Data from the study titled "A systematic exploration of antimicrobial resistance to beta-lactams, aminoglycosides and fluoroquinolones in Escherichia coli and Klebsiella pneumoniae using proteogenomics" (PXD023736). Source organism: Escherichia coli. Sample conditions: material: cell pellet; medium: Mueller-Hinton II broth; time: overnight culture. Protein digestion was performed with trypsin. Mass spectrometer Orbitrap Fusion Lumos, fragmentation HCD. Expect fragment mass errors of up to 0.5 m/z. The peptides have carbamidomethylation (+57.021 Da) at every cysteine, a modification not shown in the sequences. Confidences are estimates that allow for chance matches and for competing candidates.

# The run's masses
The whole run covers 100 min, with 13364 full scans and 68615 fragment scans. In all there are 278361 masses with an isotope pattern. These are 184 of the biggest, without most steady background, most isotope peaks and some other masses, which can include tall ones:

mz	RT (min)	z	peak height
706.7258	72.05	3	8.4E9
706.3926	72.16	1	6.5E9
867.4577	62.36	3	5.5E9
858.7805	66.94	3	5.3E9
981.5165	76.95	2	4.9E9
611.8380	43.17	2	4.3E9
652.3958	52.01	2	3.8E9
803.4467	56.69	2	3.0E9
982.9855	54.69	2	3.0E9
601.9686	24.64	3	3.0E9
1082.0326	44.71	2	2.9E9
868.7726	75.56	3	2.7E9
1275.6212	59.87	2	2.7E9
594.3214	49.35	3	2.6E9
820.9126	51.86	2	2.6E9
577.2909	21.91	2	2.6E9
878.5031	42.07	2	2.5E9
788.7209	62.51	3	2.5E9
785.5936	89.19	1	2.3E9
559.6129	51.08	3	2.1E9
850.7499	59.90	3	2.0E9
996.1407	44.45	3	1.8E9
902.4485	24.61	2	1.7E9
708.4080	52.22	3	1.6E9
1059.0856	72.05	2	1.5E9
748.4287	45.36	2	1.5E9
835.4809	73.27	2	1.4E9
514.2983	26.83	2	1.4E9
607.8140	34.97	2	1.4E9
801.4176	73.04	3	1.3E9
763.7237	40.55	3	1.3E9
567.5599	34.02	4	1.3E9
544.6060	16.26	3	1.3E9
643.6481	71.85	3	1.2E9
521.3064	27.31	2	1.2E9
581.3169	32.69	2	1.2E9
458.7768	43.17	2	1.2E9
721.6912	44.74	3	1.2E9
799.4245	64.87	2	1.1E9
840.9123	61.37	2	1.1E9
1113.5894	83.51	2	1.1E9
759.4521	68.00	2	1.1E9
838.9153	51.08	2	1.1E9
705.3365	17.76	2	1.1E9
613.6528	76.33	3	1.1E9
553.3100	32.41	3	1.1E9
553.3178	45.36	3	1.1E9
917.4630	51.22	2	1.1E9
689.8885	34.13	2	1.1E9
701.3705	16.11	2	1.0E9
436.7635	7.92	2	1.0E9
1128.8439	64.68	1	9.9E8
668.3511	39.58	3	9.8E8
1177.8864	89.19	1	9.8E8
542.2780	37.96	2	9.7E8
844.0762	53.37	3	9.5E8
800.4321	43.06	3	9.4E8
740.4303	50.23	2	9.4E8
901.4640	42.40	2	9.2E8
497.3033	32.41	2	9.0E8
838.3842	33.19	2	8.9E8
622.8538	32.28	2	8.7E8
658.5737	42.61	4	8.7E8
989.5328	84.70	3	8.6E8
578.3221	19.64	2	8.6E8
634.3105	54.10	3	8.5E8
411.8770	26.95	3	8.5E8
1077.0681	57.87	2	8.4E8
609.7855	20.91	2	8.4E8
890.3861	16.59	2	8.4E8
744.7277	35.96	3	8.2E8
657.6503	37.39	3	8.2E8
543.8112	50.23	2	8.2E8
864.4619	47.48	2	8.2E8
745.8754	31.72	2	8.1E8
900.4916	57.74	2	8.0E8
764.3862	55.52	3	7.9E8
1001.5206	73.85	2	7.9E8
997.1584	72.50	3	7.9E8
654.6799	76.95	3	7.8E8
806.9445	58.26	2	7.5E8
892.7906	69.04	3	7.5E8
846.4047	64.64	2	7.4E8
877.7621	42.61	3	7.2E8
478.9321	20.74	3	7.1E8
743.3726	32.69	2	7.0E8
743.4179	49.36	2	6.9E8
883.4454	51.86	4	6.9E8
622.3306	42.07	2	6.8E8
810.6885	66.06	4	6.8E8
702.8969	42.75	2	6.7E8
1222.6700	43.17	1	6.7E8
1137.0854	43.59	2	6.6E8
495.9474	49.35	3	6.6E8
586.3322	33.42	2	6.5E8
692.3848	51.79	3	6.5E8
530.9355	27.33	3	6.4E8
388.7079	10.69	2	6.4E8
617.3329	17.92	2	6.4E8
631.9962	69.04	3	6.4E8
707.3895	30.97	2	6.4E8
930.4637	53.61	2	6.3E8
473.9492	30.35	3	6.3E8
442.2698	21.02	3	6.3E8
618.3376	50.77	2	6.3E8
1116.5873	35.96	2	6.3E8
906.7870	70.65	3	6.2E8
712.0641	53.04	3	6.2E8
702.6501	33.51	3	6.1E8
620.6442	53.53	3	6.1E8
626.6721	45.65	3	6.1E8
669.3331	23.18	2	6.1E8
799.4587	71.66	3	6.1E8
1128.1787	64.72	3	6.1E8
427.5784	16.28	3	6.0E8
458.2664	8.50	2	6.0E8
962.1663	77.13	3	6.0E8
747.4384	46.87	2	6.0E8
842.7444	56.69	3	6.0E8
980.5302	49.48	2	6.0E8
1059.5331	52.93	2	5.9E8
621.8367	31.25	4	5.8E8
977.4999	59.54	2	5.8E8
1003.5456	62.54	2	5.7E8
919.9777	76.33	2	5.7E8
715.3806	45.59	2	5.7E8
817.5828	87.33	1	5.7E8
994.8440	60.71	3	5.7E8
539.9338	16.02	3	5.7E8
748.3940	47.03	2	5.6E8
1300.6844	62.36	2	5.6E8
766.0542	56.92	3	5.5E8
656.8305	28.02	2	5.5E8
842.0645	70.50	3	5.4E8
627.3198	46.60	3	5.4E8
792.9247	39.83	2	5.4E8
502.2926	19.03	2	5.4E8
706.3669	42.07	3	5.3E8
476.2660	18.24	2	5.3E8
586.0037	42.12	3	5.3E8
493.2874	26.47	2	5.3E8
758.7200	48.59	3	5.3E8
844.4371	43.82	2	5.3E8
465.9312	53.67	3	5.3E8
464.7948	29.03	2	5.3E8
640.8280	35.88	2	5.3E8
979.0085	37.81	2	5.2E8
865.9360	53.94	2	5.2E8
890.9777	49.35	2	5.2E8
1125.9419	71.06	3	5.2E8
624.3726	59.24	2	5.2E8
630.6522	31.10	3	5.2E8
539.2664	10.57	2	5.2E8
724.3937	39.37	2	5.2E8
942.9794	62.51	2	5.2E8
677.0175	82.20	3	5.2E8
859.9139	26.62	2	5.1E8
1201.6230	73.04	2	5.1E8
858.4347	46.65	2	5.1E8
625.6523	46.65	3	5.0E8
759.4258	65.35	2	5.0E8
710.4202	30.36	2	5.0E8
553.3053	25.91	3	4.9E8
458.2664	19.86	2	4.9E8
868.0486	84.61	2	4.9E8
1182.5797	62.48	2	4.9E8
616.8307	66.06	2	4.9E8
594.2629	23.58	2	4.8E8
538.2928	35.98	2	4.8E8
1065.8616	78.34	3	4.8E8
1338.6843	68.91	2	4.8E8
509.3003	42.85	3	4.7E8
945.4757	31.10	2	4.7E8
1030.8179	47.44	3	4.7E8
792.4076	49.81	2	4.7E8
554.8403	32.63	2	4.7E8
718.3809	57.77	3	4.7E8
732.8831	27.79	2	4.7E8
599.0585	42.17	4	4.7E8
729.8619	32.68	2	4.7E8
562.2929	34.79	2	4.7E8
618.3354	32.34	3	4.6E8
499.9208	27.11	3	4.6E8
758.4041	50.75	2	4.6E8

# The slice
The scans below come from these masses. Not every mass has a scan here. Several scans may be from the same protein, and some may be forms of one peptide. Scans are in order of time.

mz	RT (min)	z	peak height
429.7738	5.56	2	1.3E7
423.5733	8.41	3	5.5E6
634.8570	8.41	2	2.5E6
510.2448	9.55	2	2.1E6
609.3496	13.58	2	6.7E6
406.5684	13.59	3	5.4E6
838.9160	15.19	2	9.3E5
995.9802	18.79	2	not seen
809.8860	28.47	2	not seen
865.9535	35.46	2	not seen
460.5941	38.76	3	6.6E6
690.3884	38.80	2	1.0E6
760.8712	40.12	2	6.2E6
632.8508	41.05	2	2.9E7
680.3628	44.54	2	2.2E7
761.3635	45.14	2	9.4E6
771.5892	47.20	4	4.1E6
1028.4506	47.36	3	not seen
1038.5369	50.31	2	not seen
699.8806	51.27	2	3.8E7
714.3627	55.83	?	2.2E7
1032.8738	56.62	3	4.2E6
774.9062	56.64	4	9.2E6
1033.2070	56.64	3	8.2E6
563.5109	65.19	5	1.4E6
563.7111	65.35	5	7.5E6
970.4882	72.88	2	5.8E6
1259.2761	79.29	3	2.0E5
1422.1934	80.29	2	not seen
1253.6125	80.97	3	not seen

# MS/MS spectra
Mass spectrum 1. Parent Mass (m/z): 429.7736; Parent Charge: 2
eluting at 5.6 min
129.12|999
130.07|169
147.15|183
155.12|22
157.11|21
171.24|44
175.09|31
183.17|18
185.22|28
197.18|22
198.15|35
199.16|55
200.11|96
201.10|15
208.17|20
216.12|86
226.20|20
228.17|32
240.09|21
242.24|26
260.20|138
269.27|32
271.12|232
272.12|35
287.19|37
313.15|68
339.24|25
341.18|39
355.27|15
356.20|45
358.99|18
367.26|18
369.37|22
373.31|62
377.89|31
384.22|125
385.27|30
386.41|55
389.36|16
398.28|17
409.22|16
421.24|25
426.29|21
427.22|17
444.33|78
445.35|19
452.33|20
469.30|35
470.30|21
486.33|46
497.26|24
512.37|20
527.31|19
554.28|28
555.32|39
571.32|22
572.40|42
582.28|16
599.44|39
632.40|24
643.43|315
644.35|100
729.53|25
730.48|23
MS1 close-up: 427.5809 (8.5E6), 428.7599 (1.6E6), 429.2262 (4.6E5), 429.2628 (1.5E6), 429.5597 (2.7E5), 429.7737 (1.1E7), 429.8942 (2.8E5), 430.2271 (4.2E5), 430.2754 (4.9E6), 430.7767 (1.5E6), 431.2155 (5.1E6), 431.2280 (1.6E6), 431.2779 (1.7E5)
Peptide matches:
#1 SKAQALLK, probability 99%
Annotated peaks: {"y1-H2O": 129.12, "y6": 643.43, "y1": 147.15, "y2": 260.20, "y6 M+1": 644.35, "b2": 216.12, "y4": 444.33, "y3": 373.31, "b2-NH3": 199.16, "b5": 486.33, "y5": 572.40, "b6": 599.44, "b3": 287.19, "b2-H2O": 198.15, "b5-NH3": 469.30, "b3-H2O": 269.27, "y2-H2O": 242.24, "y4-H2O": 426.29, "y4 M+1": 445.35}

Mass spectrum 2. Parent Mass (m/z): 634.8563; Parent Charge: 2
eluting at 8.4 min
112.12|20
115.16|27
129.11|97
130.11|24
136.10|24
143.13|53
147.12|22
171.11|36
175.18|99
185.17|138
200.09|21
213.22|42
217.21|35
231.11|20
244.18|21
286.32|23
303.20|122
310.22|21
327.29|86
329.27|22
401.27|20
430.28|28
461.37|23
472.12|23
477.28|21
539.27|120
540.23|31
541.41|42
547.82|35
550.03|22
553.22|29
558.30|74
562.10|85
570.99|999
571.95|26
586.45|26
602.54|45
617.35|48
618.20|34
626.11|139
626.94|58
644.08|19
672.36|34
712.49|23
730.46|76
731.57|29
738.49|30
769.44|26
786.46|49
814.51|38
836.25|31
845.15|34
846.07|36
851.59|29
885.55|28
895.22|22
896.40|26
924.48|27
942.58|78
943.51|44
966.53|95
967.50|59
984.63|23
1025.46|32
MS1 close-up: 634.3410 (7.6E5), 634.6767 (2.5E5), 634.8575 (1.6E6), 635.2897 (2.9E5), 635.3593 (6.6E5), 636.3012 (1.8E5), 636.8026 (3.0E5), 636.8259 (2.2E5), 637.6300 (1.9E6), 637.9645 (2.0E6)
Peptide matches:
#1 GIRPDQALDRK, probability 99%
Annotated peaks: {"p-H2O^2+": 626.11, "y2": 303.20, "b5": 539.27, "y1-H2O": 129.11, "b9": 966.53, "b3": 327.29, "b10^2+": 562.10, "y8": 942.58, "y6": 730.46, "b9 M+1": 967.50, "a2": 143.13, "y8 M+1": 943.51, "b2": 171.11, "b5 M+1": 540.23, "b7": 738.49, "y6 M+1": 731.57, "b8": 851.59, "y8-H2O": 924.48, "y6-H2O": 712.49, "y1": 147.12, "b3-NH3": 310.22, "y3-NH3": 401.27}

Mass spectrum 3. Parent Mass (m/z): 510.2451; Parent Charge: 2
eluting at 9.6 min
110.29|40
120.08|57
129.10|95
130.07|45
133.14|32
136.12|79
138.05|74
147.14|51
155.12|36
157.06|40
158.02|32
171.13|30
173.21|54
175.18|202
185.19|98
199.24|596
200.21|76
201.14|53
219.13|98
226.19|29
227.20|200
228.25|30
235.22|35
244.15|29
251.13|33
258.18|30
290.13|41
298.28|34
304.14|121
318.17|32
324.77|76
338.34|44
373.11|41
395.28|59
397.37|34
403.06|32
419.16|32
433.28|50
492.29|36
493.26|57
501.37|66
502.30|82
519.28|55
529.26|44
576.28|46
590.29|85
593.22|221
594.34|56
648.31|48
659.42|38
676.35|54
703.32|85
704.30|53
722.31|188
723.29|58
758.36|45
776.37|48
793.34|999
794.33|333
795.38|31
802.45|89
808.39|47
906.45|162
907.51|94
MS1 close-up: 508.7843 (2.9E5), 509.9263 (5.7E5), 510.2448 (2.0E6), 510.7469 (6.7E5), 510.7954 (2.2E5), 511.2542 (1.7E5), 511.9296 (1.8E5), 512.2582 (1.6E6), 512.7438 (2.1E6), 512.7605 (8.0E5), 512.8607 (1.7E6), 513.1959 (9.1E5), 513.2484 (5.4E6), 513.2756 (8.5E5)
Peptide matches:
#1 LLAECEER, probability 99%
Annotated peaks: {"y6": 793.34, "a2": 199.24, "y6 M+1": 794.33, "y4": 593.22, "y1": 175.18, "b2": 227.20, "y5": 722.31, "y7": 906.45, "y2": 304.14, "y7 M+1": 907.51, "y5 M+1": 723.29, "y4 M+1": 594.34, "y3": 433.28, "y6-NH3": 776.37, "y4-NH3": 576.28, "b3": 298.28}

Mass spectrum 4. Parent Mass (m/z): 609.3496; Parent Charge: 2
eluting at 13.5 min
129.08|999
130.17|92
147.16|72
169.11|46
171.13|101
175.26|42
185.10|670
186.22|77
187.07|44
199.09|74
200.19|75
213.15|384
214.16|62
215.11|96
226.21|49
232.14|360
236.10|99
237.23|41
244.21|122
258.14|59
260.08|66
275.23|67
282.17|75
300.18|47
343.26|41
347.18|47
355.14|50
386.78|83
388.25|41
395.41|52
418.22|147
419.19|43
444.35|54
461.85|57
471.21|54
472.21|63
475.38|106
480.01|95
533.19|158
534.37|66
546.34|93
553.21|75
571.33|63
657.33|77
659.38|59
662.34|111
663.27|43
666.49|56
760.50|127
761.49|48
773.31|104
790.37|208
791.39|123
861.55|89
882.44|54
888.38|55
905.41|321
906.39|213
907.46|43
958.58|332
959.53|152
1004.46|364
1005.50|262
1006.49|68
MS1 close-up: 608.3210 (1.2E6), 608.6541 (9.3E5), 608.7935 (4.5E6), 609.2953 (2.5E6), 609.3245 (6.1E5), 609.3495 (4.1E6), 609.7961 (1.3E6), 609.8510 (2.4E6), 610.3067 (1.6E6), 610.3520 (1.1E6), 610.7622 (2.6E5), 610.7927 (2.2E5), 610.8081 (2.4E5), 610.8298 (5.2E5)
Peptide matches:
#1 MKPTTIASLQK, probability 99%
Annotated peaks: {"y1-H2O": 129.08, "a2": 232.14, "y9": 958.58, "y9 M+1": 959.53, "y7": 760.50, "y4": 475.38, "y9^2+": 480.01, "y5": 546.34, "y8": 861.55, "y1": 147.16, "y2": 275.23, "b2": 260.08, "y2-NH3": 258.14, "y6": 659.38, "y7 M+1": 761.49, "y3": 388.25}

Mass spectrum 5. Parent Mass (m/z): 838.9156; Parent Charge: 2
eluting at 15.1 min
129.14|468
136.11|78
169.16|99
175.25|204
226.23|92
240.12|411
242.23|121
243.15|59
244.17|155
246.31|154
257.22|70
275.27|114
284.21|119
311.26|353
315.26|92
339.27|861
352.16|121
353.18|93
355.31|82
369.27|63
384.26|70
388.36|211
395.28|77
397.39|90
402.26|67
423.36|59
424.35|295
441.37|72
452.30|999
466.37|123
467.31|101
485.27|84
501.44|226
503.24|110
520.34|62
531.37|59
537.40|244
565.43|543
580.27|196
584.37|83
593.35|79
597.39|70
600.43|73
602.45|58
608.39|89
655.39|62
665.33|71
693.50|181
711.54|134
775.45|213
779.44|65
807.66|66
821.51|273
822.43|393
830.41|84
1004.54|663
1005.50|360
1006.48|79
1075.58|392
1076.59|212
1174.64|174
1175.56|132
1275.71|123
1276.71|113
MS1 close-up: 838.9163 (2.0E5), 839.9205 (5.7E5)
Peptide matches:
#1 GTDKTVAPAGGEAFEAR, probability 99%
Annotated peaks: {"y10": 1004.54, "y11": 1075.58, "y10 M+1": 1005.50, "y11 M+1": 1076.59, "y1": 175.25, "y14-H2O^2+": 693.50, "y12": 1174.64, "y2": 246.31, "y12 M+1": 1175.56, "y13": 1275.71, "y13 M+1": 1276.71, "b5": 503.24, "b5-H2O": 485.27, "b6-H2O": 584.37, "y5": 593.35, "b4-H2O": 384.26, "b3-NH3": 257.22, "b4": 402.26, "y7": 779.44, "b7-H2O": 655.39, "b6": 602.45}

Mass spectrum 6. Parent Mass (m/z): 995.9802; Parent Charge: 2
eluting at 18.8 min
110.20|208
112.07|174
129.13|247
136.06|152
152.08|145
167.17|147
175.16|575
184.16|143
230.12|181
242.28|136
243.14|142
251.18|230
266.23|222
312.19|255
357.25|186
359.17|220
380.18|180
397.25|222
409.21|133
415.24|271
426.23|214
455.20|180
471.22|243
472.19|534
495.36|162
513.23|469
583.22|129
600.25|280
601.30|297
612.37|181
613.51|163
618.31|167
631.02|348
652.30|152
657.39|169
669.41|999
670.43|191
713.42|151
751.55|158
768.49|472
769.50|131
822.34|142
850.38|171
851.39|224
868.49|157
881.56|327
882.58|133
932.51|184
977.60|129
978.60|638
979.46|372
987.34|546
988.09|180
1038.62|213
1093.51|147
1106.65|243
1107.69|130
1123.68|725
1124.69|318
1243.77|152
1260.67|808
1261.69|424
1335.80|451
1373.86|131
Peptide matches:
#1 QMNDEIHQNLVGVSNHR, probability 99%
Annotated peaks: {"y6": 669.41, "y11": 1260.67, "y10": 1123.68, "y9-NH3 or b8-H2O": 978.60, "y1": 175.16, "p-H2O^2+": 987.34, "b4-NH3": 472.19, "y7": 768.49, "y4": 513.23, "y11 M+1": 1261.69, "y11^2+": 631.02, "y8": 881.56, "y10 M+1": 1124.69, "b5-NH3": 601.30, "b5-H2O": 600.25, "y2": 312.19, "y10-NH3": 1106.65, "b4-H2O": 471.22, "b7-NH3": 851.39, "y3": 426.23, "imm. H": 110.20, "y6 M+1": 670.43, "b3-NH3": 357.25, "y5": 612.37, "b7-H2O": 850.38, "b5": 618.31, "y4-H2O": 495.36, "b7": 868.49, "y6-NH3": 652.30, "b6-H2O": 713.42, "b9-NH3": 1093.51, "b2-NH3": 243.14, "y3-NH3": 409.21, "y8 M+1": 882.58, "y12": 1373.86, "y7 M+1": 769.50, "y10-NH3 M+1": 1107.69, "y9-H2O": 977.60}

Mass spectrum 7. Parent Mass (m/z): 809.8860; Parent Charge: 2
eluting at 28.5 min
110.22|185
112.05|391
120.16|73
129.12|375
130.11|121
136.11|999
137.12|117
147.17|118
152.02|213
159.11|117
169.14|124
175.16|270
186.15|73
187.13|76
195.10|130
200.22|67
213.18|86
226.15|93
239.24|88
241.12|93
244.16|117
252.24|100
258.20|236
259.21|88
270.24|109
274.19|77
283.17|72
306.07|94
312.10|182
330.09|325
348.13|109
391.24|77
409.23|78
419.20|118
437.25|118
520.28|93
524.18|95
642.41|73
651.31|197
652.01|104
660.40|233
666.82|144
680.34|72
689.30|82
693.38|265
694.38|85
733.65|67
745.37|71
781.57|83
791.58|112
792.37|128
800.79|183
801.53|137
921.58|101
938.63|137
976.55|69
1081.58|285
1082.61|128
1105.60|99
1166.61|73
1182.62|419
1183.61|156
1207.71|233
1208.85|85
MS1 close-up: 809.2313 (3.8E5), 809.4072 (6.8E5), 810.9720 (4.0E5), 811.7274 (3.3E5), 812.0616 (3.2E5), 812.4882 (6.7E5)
Peptide matches:
#1 EGIHTCLDTNGFVR, probability 99%
Annotated peaks: {"y10": 1182.62, "y9": 1081.58, "y1": 175.16, "y6": 693.38, "y11^2+": 660.40, "imm. H": 110.22, "p-H2O^2+": 800.79, "y10 M+1": 1183.61, "y9 M+1": 1082.61, "b2-H2O": 169.14, "b4-H2O": 419.20, "b4": 437.25, "a2": 159.11, "y8": 921.58, "b5-H2O": 520.28, "y6 M+1": 694.38, "a4": 409.23, "y2": 274.19, "b2": 187.13, "imm. F": 120.16, "b6-H2O": 680.34, "b3-NH3": 283.17, "y13^2+": 745.37}

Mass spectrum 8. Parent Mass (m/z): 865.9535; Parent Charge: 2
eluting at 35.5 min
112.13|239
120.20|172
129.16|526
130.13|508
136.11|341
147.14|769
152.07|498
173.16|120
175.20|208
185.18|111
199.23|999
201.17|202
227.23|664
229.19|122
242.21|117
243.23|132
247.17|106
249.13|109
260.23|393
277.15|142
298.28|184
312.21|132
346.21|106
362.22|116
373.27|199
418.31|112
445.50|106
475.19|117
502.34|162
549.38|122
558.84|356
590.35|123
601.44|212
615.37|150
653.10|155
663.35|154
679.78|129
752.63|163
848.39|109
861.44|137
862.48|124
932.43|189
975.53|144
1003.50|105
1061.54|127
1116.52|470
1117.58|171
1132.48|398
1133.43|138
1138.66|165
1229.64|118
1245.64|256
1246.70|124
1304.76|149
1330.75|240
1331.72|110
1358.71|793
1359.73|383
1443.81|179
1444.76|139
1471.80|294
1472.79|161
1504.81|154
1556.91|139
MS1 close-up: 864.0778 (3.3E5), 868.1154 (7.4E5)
Against scan 3, the neutral mass is about 711.42 Da heavier. The peaks in common include scan 3's b2 and b3. Shifted by that mass: that scan's y4 to 1304.76 (y10 here), y6 to 1504.81 (y12 here).
Peptide matches:
#1 LLAECEERDIELIK, probability 99%
Annotated peaks: {"a2": 199.23, "b11": 1358.71, "y1": 147.14, "b2": 227.23, "y1-H2O": 129.16, "b9": 1116.52, "y2": 260.23, "b11 M+1": 1359.73, "b9^2+": 558.84, "b12": 1471.80, "y3": 373.27, "b3": 298.28, "b9 M+1": 1117.58, "y4": 502.34, "b12 M+1": 1472.79, "y10^2+": 653.10, "y12": 1504.81, "y5": 615.37, "y10": 1304.76, "y2-NH3": 243.23, "b10": 1229.64, "y2-H2O": 242.21}

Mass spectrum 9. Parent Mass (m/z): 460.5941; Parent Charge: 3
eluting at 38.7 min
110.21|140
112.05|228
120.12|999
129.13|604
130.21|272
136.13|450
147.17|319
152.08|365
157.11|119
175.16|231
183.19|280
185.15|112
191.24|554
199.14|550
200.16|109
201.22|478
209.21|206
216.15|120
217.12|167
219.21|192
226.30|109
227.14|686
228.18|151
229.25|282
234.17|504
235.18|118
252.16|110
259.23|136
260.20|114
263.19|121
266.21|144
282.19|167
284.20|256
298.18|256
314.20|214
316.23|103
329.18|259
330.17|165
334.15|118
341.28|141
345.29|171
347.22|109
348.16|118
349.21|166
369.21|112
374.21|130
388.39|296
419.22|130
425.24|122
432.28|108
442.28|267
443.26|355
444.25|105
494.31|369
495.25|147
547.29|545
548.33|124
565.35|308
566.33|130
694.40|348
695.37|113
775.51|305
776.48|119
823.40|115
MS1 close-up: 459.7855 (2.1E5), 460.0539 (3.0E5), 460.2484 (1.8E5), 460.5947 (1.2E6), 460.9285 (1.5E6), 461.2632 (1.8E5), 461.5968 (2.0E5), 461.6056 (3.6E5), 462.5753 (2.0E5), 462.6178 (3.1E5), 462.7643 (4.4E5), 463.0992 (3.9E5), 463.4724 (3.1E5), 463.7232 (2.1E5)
Peptide matches:
#1 AFDLSAPIAPLHK, probability 99%
Annotated peaks: {"imm. F": 120.12, "y6^3+": 227.14, "y1-H2O": 129.13, "a2": 191.24, "y3^2+": 199.14, "y5-H2O": 547.29, "y4": 494.31, "y1": 147.17, "y5": 565.35, "y7": 775.51, "y7^2+": 388.39, "y2": 284.20, "b2": 219.21, "y4 M+1": 495.25, "y2-H2O": 266.21, "y5 M+1": 566.33, "a4": 419.22, "y7 M+1": 776.48, "b3": 334.15}

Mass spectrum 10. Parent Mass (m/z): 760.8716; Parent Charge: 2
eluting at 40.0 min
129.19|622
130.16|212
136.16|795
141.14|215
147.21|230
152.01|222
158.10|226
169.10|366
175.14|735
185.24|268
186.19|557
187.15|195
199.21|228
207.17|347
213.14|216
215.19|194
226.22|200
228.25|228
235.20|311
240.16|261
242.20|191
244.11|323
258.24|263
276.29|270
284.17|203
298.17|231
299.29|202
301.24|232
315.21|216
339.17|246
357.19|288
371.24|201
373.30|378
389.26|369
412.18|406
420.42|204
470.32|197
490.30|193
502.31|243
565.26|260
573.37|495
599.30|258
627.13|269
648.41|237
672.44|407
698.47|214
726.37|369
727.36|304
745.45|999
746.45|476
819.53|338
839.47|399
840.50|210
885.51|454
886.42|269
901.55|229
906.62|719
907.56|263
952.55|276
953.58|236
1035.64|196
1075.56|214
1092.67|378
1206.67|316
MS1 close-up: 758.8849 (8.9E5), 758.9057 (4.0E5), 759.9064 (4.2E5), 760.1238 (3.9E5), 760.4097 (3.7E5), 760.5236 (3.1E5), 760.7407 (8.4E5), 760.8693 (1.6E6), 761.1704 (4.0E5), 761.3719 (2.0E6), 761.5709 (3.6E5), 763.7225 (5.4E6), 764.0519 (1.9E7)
Peptide matches:
#1 ANENGESFVALVDR, probability 99%
Annotated peaks: {"y1": 175.14, "y8": 906.62, "b2": 186.19, "y5": 573.37, "y6": 672.44, "b4-NH3": 412.18, "y10": 1092.67, "y3": 389.26, "b2-NH3": 169.10, "y7": 819.53, "y11": 1206.67, "y8 M+1": 907.56, "y4": 502.31, "b3-NH3": 298.17, "a2 or y1-NH3": 158.10, "b3": 315.21, "y10-NH3": 1075.56, "y3-H2O": 371.24, "y9": 1035.64}

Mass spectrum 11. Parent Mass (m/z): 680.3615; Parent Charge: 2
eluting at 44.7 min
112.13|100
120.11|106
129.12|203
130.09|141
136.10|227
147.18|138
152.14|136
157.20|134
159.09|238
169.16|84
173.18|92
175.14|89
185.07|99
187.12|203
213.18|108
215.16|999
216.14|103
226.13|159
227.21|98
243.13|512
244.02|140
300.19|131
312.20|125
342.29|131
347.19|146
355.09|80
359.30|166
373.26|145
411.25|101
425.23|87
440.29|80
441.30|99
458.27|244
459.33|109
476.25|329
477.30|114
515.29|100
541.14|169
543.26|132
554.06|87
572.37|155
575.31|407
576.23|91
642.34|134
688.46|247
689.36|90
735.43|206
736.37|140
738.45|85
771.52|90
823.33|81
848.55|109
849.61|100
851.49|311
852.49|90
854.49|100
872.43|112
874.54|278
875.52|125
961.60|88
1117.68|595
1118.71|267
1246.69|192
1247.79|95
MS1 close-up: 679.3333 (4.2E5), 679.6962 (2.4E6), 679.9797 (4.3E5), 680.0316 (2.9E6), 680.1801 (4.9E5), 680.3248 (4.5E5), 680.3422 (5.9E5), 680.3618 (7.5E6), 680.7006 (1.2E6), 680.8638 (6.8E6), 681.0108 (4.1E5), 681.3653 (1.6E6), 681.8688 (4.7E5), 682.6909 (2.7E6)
Peptide matches:
#1 IEGGEWLVETVK, probability 99%
Annotated peaks: {"a2": 215.16, "y10": 1117.68, "b2": 243.13, "y5": 575.31, "y4": 476.25, "y7": 874.54, "y10 M+1": 1118.71, "y6": 688.46, "a5 or y4-H2O": 458.27, "imm. W": 159.09, "y1-H2O": 129.12, "y11": 1246.69, "y3": 347.19, "y1": 147.18, "b3": 300.19, "y7 M+1": 875.52, "y4 M+1": 477.30, "y11 M+1": 1247.79, "y5 M+1": 576.23, "y6 M+1": 689.36}

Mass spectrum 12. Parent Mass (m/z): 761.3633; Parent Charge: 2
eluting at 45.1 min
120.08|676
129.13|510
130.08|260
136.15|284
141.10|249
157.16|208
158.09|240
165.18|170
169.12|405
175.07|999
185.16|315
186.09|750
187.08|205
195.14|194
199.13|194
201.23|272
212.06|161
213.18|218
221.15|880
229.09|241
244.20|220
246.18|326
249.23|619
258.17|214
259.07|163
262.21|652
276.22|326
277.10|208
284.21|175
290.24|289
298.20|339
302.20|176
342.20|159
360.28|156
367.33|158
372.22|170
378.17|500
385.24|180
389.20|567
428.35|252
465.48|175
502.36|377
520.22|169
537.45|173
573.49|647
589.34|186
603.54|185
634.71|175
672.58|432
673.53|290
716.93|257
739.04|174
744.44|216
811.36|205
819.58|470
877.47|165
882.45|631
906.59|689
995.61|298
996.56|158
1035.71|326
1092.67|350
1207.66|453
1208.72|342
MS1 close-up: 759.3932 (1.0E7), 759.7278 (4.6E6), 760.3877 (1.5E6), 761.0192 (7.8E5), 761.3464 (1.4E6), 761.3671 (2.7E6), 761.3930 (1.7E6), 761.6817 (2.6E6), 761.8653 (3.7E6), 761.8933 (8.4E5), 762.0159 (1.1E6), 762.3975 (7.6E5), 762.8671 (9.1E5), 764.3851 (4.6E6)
Peptide matches: no peptide assigned

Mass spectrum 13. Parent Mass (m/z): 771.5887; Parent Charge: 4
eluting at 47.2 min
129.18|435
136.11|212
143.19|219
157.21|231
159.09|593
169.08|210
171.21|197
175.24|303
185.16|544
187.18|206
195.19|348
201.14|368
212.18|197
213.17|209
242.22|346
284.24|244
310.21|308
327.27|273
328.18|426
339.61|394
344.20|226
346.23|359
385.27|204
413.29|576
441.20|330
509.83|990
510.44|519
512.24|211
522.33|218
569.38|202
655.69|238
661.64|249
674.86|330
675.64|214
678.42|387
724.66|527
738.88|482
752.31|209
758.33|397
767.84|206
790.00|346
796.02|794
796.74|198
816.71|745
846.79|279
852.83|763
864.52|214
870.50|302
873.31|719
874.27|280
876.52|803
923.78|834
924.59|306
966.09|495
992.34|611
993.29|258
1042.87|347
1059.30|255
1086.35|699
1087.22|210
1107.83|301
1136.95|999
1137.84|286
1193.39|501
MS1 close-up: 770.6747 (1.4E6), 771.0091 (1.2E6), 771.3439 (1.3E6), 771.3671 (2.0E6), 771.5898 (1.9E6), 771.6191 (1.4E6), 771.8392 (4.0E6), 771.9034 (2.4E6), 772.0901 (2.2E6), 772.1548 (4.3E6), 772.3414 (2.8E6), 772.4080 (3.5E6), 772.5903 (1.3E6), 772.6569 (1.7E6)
Peptide matches:
#1 EGEPSWPSPWGAGRPGWHIECSAMNCK, probability 90%
Annotated peaks: {"y24^3+": 923.78, "y14^2+": 873.31, "imm. W": 159.09, "b4": 413.29, "y17^2+": 966.09, "y1-H2O": 129.18, "b19^2+": 1042.87, "y7 or b8": 870.50, "y19^2+ or b20^2+": 1107.83, "y18^2+": 1059.30, "y14-H2O^2+": 864.52, "b2-H2O": 169.08, "y20^3+": 767.84, "b2": 187.18, "a4": 385.27, "b15^2+": 796.74}

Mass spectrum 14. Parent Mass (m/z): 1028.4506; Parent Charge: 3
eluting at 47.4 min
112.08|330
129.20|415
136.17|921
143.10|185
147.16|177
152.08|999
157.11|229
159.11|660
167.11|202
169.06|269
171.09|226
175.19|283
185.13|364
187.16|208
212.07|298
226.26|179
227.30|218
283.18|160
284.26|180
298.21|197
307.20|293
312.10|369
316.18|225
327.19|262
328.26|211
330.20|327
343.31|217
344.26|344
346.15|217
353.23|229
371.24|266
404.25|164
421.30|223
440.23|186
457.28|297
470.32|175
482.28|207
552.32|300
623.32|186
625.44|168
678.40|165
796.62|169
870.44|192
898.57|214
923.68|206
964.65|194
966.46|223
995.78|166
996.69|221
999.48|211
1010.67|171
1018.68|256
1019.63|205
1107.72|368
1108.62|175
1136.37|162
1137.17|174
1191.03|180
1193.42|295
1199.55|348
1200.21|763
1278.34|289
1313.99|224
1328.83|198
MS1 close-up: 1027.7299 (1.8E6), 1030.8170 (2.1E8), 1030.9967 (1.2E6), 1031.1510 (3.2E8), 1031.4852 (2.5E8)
Same neutral mass as scan 13, in a different charge state and at about the same time. Recurring here: scan 13's b2, b15^2+ and y24^3+.
Peptide matches:
#1 EGEPSWPSPWGAGRPGWHIECSAMNCK, probability 99%
Annotated peaks: {"imm. W": 159.11, "y1-H2O": 129.20, "y5^2+": 312.10, "y19^2+ or b20^2+": 1107.72, "y21^2+": 1199.55, "y4": 552.32, "y2": 307.20, "b2-H2O": 169.06, "b3": 316.18, "y3": 421.30, "y8": 999.48, "b2": 187.16, "b5-H2O": 482.28, "y24^3+": 923.68, "b8 or y7": 870.44, "y5": 623.32, "y1": 147.16, "b15^2+": 796.62, "y10^2+ or y16^3+": 625.44, "y3-NH3": 404.25}

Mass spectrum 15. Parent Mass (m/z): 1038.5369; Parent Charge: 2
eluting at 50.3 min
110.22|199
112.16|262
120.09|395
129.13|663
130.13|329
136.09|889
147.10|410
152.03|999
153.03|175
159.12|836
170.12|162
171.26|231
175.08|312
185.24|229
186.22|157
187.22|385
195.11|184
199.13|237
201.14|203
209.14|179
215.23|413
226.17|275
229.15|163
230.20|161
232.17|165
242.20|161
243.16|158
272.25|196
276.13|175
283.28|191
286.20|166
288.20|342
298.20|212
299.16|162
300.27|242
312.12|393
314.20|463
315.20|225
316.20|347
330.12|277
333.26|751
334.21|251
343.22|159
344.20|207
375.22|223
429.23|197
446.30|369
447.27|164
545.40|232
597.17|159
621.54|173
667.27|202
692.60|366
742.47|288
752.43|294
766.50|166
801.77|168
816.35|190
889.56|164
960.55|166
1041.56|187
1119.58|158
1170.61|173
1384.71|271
Peptide matches:
#1 VDVVDDKRNPMDFVLWK, probability 99%
Annotated peaks: {"imm. W": 159.12, "y2": 333.26, "y1-H2O": 129.13, "b3": 314.20, "b2": 215.23, "y1": 147.10, "imm. F": 120.09, "a2": 187.22, "y3": 446.30, "y5": 692.60, "y2-NH3": 316.20, "b12": 1384.71, "y4": 545.40, "y3-NH3": 429.23, "b9": 1041.56, "a3": 286.20}

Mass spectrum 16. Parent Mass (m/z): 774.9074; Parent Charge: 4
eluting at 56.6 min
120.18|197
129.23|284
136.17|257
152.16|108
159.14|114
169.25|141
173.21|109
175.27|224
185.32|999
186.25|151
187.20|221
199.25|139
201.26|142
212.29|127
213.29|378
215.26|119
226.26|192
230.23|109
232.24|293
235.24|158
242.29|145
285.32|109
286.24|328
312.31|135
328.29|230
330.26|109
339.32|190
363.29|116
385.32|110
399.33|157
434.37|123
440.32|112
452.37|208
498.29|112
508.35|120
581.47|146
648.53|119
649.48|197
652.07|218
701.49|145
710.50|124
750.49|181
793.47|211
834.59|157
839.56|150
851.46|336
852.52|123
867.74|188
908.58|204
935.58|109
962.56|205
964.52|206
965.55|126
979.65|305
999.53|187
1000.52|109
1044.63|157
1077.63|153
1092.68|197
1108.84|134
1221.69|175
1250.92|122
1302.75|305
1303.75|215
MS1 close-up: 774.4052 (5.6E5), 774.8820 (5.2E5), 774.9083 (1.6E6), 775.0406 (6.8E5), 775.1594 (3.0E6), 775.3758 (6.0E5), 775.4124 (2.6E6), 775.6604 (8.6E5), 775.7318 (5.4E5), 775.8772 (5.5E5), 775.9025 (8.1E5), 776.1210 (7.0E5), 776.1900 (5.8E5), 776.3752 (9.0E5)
Peptide matches:
#1 LVDAVVNAVEHYNEIKPQLLTTGGTSDGR, probability 99%
Annotated peaks: {"a2": 185.32, "b2": 213.29, "y9": 851.46, "y13": 1302.75, "y2": 232.24, "imm. Y": 136.17, "b3": 328.29, "y1": 175.27, "y13^2+": 652.07, "y13 M+1": 1303.75, "y10": 964.52, "y27^3+": 962.56, "y7": 649.48, "y8": 750.49, "b4": 399.33, "y11": 1077.63, "y20^2+": 1108.84, "y10 M+1": 965.55, "y4": 434.37, "y9 M+1": 852.52, "y23^2+": 1250.92, "b5": 498.29, "y3-NH3": 330.26}

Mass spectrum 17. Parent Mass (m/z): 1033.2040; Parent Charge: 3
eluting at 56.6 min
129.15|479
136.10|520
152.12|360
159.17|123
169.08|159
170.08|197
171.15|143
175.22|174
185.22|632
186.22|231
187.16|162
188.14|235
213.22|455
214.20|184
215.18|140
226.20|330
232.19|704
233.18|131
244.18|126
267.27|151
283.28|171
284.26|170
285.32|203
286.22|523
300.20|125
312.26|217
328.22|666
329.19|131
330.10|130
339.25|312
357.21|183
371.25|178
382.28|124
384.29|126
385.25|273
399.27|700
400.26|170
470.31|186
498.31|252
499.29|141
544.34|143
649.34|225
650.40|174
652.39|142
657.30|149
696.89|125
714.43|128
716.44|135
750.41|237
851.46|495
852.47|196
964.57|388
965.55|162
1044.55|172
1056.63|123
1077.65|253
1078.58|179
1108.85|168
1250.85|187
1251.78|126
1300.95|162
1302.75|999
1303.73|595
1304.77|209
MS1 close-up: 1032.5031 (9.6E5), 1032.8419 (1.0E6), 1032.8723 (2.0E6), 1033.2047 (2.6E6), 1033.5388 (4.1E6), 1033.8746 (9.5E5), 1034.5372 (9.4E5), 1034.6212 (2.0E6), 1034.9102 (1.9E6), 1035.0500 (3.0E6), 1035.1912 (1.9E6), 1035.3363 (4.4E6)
Compared with scan 16, the neutral mass is about 0.99 Da heavier. Shared peaks include scan 16's y1, y2, y7, y8, y9, y10, y11 and y13^2+.
Peptide matches:
#1 LVDAVVNAVEHYNEIKPQ(+0.98)LLTTGGTSDGR, probability 65%
#2 LVDAVVNAVEHYN(+0.98)EIKPQLLTTGGTSDGR, probability 10%
#3 LVDAVVNAVEHYNEIKPQLLTTGGTSDGR selected as M+1, probability 10%
Either deamidation, or the instrument picked a heavier isotope.
Annotated peaks for the leading candidate: {"y2": 232.19, "b4": 399.27, "b3": 328.22, "a2": 185.22, "y13": 1303.73, "imm. Y": 136.10, "y9": 851.46, "b2": 213.22, "y10": 964.57, "y11": 1077.65, "b5": 498.31, "y8": 750.41, "y7": 649.34, "y13 M+1": 1304.77, "y9 M+1": 852.47, "a5": 470.31, "y11 M+1": 1078.58, "a4": 371.25, "y1": 175.22, "y19^2+": 1044.55, "b4 M+1": 400.26, "y10 M+1": 965.55, "y24^2+": 1300.95, "y13^2+": 652.39, "y14^2+": 716.44, "a3": 300.20, "y19^3+": 696.89}

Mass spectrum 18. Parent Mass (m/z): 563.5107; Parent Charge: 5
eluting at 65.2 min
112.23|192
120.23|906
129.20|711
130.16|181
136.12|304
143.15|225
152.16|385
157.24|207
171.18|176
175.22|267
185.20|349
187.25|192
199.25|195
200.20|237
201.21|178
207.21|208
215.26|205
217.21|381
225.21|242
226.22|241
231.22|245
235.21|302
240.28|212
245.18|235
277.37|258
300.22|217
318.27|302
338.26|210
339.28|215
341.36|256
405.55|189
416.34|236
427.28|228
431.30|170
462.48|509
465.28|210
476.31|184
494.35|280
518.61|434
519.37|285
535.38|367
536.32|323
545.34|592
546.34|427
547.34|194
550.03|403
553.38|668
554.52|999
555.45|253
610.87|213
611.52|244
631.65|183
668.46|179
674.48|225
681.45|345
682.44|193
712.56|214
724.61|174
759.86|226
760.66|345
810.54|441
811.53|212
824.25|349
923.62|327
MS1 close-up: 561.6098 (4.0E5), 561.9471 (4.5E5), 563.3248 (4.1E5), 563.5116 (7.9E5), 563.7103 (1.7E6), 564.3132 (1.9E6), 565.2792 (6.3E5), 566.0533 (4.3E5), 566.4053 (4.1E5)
Peptide matches:
#1 FSTELTDEMIKAQVLALLEKHQLR, probability 99%
Annotated peaks: {"y9^2+": 554.52, "imm. F": 120.23, "y4": 553.38, "y7^2+ or b8^2+": 462.48, "y6": 810.54, "y14^3+": 550.03, "b2-H2O": 217.21, "y4-H2O": 535.38, "y14^2+": 824.25, "y5": 681.45, "y7": 923.62, "b2": 235.21, "y1": 175.22, "y4^2+": 277.37, "y5^2+": 341.36, "y3": 416.34, "y17^3+": 674.48, "y6 M+1": 811.53, "b4": 465.28, "a2": 207.21, "y5 M+1": 682.44, "y12^2+": 724.61}

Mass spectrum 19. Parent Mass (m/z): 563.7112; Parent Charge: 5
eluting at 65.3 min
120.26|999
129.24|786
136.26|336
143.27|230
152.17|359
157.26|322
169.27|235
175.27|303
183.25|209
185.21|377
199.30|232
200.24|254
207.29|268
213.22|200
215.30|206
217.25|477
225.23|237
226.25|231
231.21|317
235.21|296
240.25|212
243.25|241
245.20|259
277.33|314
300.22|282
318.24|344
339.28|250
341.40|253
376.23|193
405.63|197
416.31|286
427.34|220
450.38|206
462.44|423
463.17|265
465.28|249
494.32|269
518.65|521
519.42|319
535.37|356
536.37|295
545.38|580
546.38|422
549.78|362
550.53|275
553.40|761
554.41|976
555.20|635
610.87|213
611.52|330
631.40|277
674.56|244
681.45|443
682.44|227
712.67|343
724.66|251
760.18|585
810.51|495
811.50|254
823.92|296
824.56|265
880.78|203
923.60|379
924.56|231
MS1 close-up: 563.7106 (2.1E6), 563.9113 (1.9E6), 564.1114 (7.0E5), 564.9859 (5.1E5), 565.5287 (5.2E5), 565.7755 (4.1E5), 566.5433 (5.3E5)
Peptide matches:
#1 FSTELTDEMIKAQVLALLEKHQLR selected as M+1, probability 98%
Annotated peaks: {"imm. F": 120.26, "y9^2+": 554.41, "y4": 553.40, "y13^2+": 760.18, "y6": 810.51, "y5": 681.45, "y7^2+ or b8^2+": 462.44, "y7": 923.60, "y14^3+": 549.78, "y4-H2O": 535.37, "b3-H2O": 318.24, "y18^3+": 712.67, "y4^2+": 277.33, "y1": 175.27, "b2": 235.21, "y14^2+": 823.92, "y3": 416.31, "y16^3+": 631.40, "y6 M+1": 811.50, "y5^2+": 341.40, "y12^2+": 724.66, "b4": 465.28, "y7 M+1": 924.56, "y5 M+1": 682.44}

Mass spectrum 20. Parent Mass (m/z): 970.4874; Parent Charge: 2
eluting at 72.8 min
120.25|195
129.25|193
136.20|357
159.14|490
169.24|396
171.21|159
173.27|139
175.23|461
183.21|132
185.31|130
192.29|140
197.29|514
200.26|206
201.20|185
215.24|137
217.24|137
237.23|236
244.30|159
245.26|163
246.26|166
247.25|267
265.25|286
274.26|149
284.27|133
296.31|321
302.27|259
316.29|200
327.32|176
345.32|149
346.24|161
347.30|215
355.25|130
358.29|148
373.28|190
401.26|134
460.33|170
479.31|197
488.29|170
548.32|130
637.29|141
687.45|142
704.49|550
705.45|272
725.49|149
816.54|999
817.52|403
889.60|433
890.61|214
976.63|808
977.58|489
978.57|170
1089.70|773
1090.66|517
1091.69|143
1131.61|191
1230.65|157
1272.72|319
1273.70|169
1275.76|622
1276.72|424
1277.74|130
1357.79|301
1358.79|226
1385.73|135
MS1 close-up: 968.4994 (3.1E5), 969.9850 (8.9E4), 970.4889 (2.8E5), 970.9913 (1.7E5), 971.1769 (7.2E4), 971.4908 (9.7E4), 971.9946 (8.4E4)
Peptide matches:
#1 YTVDWWLSGQPFLTAR, probability 99%
Annotated peaks: {"y9": 976.63, "y10": 1089.70, "y11": 1275.76, "y6": 704.49, "y10 M+1": 1090.66, "imm. W": 159.14, "y9 M+1": 977.58, "y1": 175.23, "y8": 889.60, "y11 M+1": 1276.72, "b2": 265.25, "y6 M+1": 705.45, "b2-H2O": 247.25, "a2": 237.23, "y3": 347.30, "y8 M+1": 890.61, "b4": 479.31, "imm. F": 120.25, "y4": 460.33, "y2": 246.26, "b3-H2O": 346.24, "y6-NH3": 687.45}

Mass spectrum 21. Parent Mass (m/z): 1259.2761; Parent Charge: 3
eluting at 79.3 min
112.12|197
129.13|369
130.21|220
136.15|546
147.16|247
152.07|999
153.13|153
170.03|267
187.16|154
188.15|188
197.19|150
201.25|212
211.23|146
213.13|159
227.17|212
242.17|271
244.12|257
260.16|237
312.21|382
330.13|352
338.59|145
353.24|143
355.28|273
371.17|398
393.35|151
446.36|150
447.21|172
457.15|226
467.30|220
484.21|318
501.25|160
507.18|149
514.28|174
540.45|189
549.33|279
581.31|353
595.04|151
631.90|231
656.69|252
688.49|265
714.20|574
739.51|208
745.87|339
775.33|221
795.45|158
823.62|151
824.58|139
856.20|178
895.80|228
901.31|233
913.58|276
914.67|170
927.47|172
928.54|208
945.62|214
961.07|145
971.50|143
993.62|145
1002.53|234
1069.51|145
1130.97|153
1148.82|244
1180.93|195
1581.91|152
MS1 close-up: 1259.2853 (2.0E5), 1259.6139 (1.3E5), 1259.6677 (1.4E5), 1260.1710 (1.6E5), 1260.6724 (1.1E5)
Peptide matches:
#1 M(+15.99)FNRPNRNDVDDGVQDIQNDVNQLADSLESVLK selected as M+1, probability 65%
#2 M(+15.99)FNRPNRNDVDDGVQ(+0.98)DIQNDVNQLADSLESVLK, probability 10%
Annotated peaks for the leading candidate: {"y1-H2O": 129.13, "b9^2+": 581.31, "b12^2+": 745.87, "y2-H2O": 242.17, "y6": 688.49, "y1": 147.16, "y2": 260.16, "b23^3+": 901.31, "y7": 775.33, "b16^2+": 945.62, "b20^2+": 1180.93, "y4": 446.36}

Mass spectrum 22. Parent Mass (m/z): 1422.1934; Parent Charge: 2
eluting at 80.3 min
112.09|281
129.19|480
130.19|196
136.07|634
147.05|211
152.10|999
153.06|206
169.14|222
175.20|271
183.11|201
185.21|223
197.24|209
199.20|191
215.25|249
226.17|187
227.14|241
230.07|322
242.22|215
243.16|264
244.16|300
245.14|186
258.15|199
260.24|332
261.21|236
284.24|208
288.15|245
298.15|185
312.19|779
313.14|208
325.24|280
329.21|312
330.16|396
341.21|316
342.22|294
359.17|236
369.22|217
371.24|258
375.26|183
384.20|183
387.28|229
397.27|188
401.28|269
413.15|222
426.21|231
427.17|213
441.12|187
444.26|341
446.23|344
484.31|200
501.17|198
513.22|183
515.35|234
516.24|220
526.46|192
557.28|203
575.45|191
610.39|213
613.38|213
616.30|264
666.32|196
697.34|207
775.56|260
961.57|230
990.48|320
Peptide matches:
#1 NDVDDGVQDIQNDVNQLADSLESVLK, probability 90%
Annotated peaks: {"b3-NH3": 312.19, "y1-H2O": 129.19, "y4": 446.23, "b4": 444.26, "y2": 260.24, "b2": 230.07, "b3": 329.21, "b6": 616.30, "y7": 775.56, "b4-H2O": 426.21, "y9": 961.57, "y2-H2O": 242.22, "y1": 147.05, "b7-H2O": 697.34, "y5": 575.45}

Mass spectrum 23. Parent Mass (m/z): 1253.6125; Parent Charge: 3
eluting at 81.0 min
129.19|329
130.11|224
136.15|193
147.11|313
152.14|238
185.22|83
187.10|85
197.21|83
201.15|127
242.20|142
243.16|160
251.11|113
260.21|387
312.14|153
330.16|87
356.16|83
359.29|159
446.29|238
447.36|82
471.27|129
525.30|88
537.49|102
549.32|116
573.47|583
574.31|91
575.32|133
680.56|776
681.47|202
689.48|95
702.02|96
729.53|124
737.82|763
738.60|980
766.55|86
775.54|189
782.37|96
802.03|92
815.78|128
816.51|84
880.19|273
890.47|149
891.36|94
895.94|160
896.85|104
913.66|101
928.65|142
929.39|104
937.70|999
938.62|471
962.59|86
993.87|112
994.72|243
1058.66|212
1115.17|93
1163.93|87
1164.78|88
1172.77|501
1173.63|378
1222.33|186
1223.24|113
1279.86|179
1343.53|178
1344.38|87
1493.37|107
Against scan 22, this peptide measures about 915.44 Da heavier. Shared peaks include that scan's y1, y2, y4, y5 and y7.
Peptide matches:
#1 MFNRPNRNDVDDGVQDIQNDVNQLADSLESVLK, probability 99%
Annotated peaks: {"b16^2+": 937.70, "b11^2+": 680.56, "b12^2+": 737.82, "b9^2+": 573.47, "b20^2+": 1172.77, "y2": 260.21, "y1-H2O": 129.19, "y1": 147.11, "b15^2+": 880.19, "y4": 446.29, "y7": 775.54, "b21^2+": 1222.33, "b23^2+": 1343.53, "y2-NH3": 243.16, "b23^3+": 895.94, "y3": 359.29, "y8": 890.47, "y2-H2O": 242.20, "b16-H2O^2+": 928.65, "y5": 575.32, "b14^2+": 815.78, "b4": 549.32, "a2": 251.11, "b17^2+": 993.87, "b20^3+": 782.37, "y8 M+1": 891.36, "b13^2+": 766.55, "y4 M+1": 447.36}

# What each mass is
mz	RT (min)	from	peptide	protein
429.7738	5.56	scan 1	SKAQALLK	ygaM
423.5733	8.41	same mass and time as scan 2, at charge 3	GIRPDQALDRK	tas
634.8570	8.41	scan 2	GIRPDQALDRK	tas
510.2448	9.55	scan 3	LLAECEER	yjaG
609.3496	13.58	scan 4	MKPTTIASLQK	panB
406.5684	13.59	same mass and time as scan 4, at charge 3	MKPTTIASLQK	panB
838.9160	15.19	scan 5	GTDKTVAPAGGEAFEAR	cysS
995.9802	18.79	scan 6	QMNDEIHQNLVGVSNHR	pflA
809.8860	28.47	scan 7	EGIHTCLDTNGFVR	pflA
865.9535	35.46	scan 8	LLAECEERDIELIK	yjaG
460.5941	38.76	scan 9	AFDLSAPIAPLHK	5-carboxymethyl-2-hydroxymuconate isomerase (A0A9Q7ED59)
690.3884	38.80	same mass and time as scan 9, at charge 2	AFDLSAPIAPLHK	5-carboxymethyl-2-hydroxymuconate isomerase (A0A9Q7ED59)
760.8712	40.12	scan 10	ANENGESFVALVDR	cysS
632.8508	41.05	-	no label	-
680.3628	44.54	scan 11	IEGGEWLVETVK	panB
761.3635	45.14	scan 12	no label	-
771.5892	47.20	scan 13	EGEPSWPSPWGAGRPGWHIECSAMNCK	cysS
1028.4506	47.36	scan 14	EGEPSWPSPWGAGRPGWHIECSAMNCK	cysS
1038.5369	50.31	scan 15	VDVVDDKRNPMDFVLWK	cysS
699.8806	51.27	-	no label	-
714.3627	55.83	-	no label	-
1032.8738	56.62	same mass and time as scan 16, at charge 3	LVDAVVNAVEHYNEIKPQLLTTGGTSDGR	dapE
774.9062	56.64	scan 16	LVDAVVNAVEHYNEIKPQLLTTGGTSDGR	dapE
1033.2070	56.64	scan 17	LVDAVVNAVEHYNEIKPQ(+0.98)LLTTGGTSDGR (uncertain)	dapE
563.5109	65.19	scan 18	FSTELTDEMIKAQVLALLEKHQLR	dapE
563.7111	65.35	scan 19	FSTELTDEMIKAQVLALLEKHQLR selected as M+1	dapE
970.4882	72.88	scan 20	YTVDWWLSGQPFLTAR	dapE
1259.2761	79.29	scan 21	M(+15.99)FNRPNRNDVDDGVQDIQNDVNQLADSLESVLK selected as M+1 (uncertain)	ygaM, if the peptide is right
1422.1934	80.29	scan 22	NDVDDGVQDIQNDVNQLADSLESVLK	ygaM
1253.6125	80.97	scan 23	MFNRPNRNDVDDGVQDIQNDVNQLADSLESVLK	ygaM

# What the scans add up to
- Scans 1, 22 and 23: 3 peptides of Uncharacterized protein YgaM (ygaM, P0ADQ9). These scans cover residues 1-33 and 48-55 of its 109 residues. Scan 21 may belong here too.
- Scans 3 and 8: 2 peptides of Uncharacterized protein YjaG (yjaG, P32680). These scans cover residues 163-176 of its 196 residues.
- Scans 4 and 11: 2 peptides of 3-methyl-2-oxobutanoate hydroxymethyltransferase (panB, Q8X929). These scans cover residues 1-11 and 113-124 of its 264 residues.
- Scans 5, 10, 13, 14 and 15: 4 peptides of Cysteine--tRNA ligase (cysS, Q8XCT9). These scans cover residues 78-91, 169-185, 189-215 and 325-341 of its 461 residues.
- Scans 6 and 7: 2 peptides of Pyruvate formate-lyase 1-activating enzyme (pflA, P0A9N6). These scans cover residues 98-111 and 133-149 of its 246 residues.
- Scans 16, 17, 18, 19 and 20: 3 peptides of Succinyl-diaminopimelate desuccinylase (dapE, Q8XBE0). These scans cover residues 258-297 and 300-328 of its 375 residues.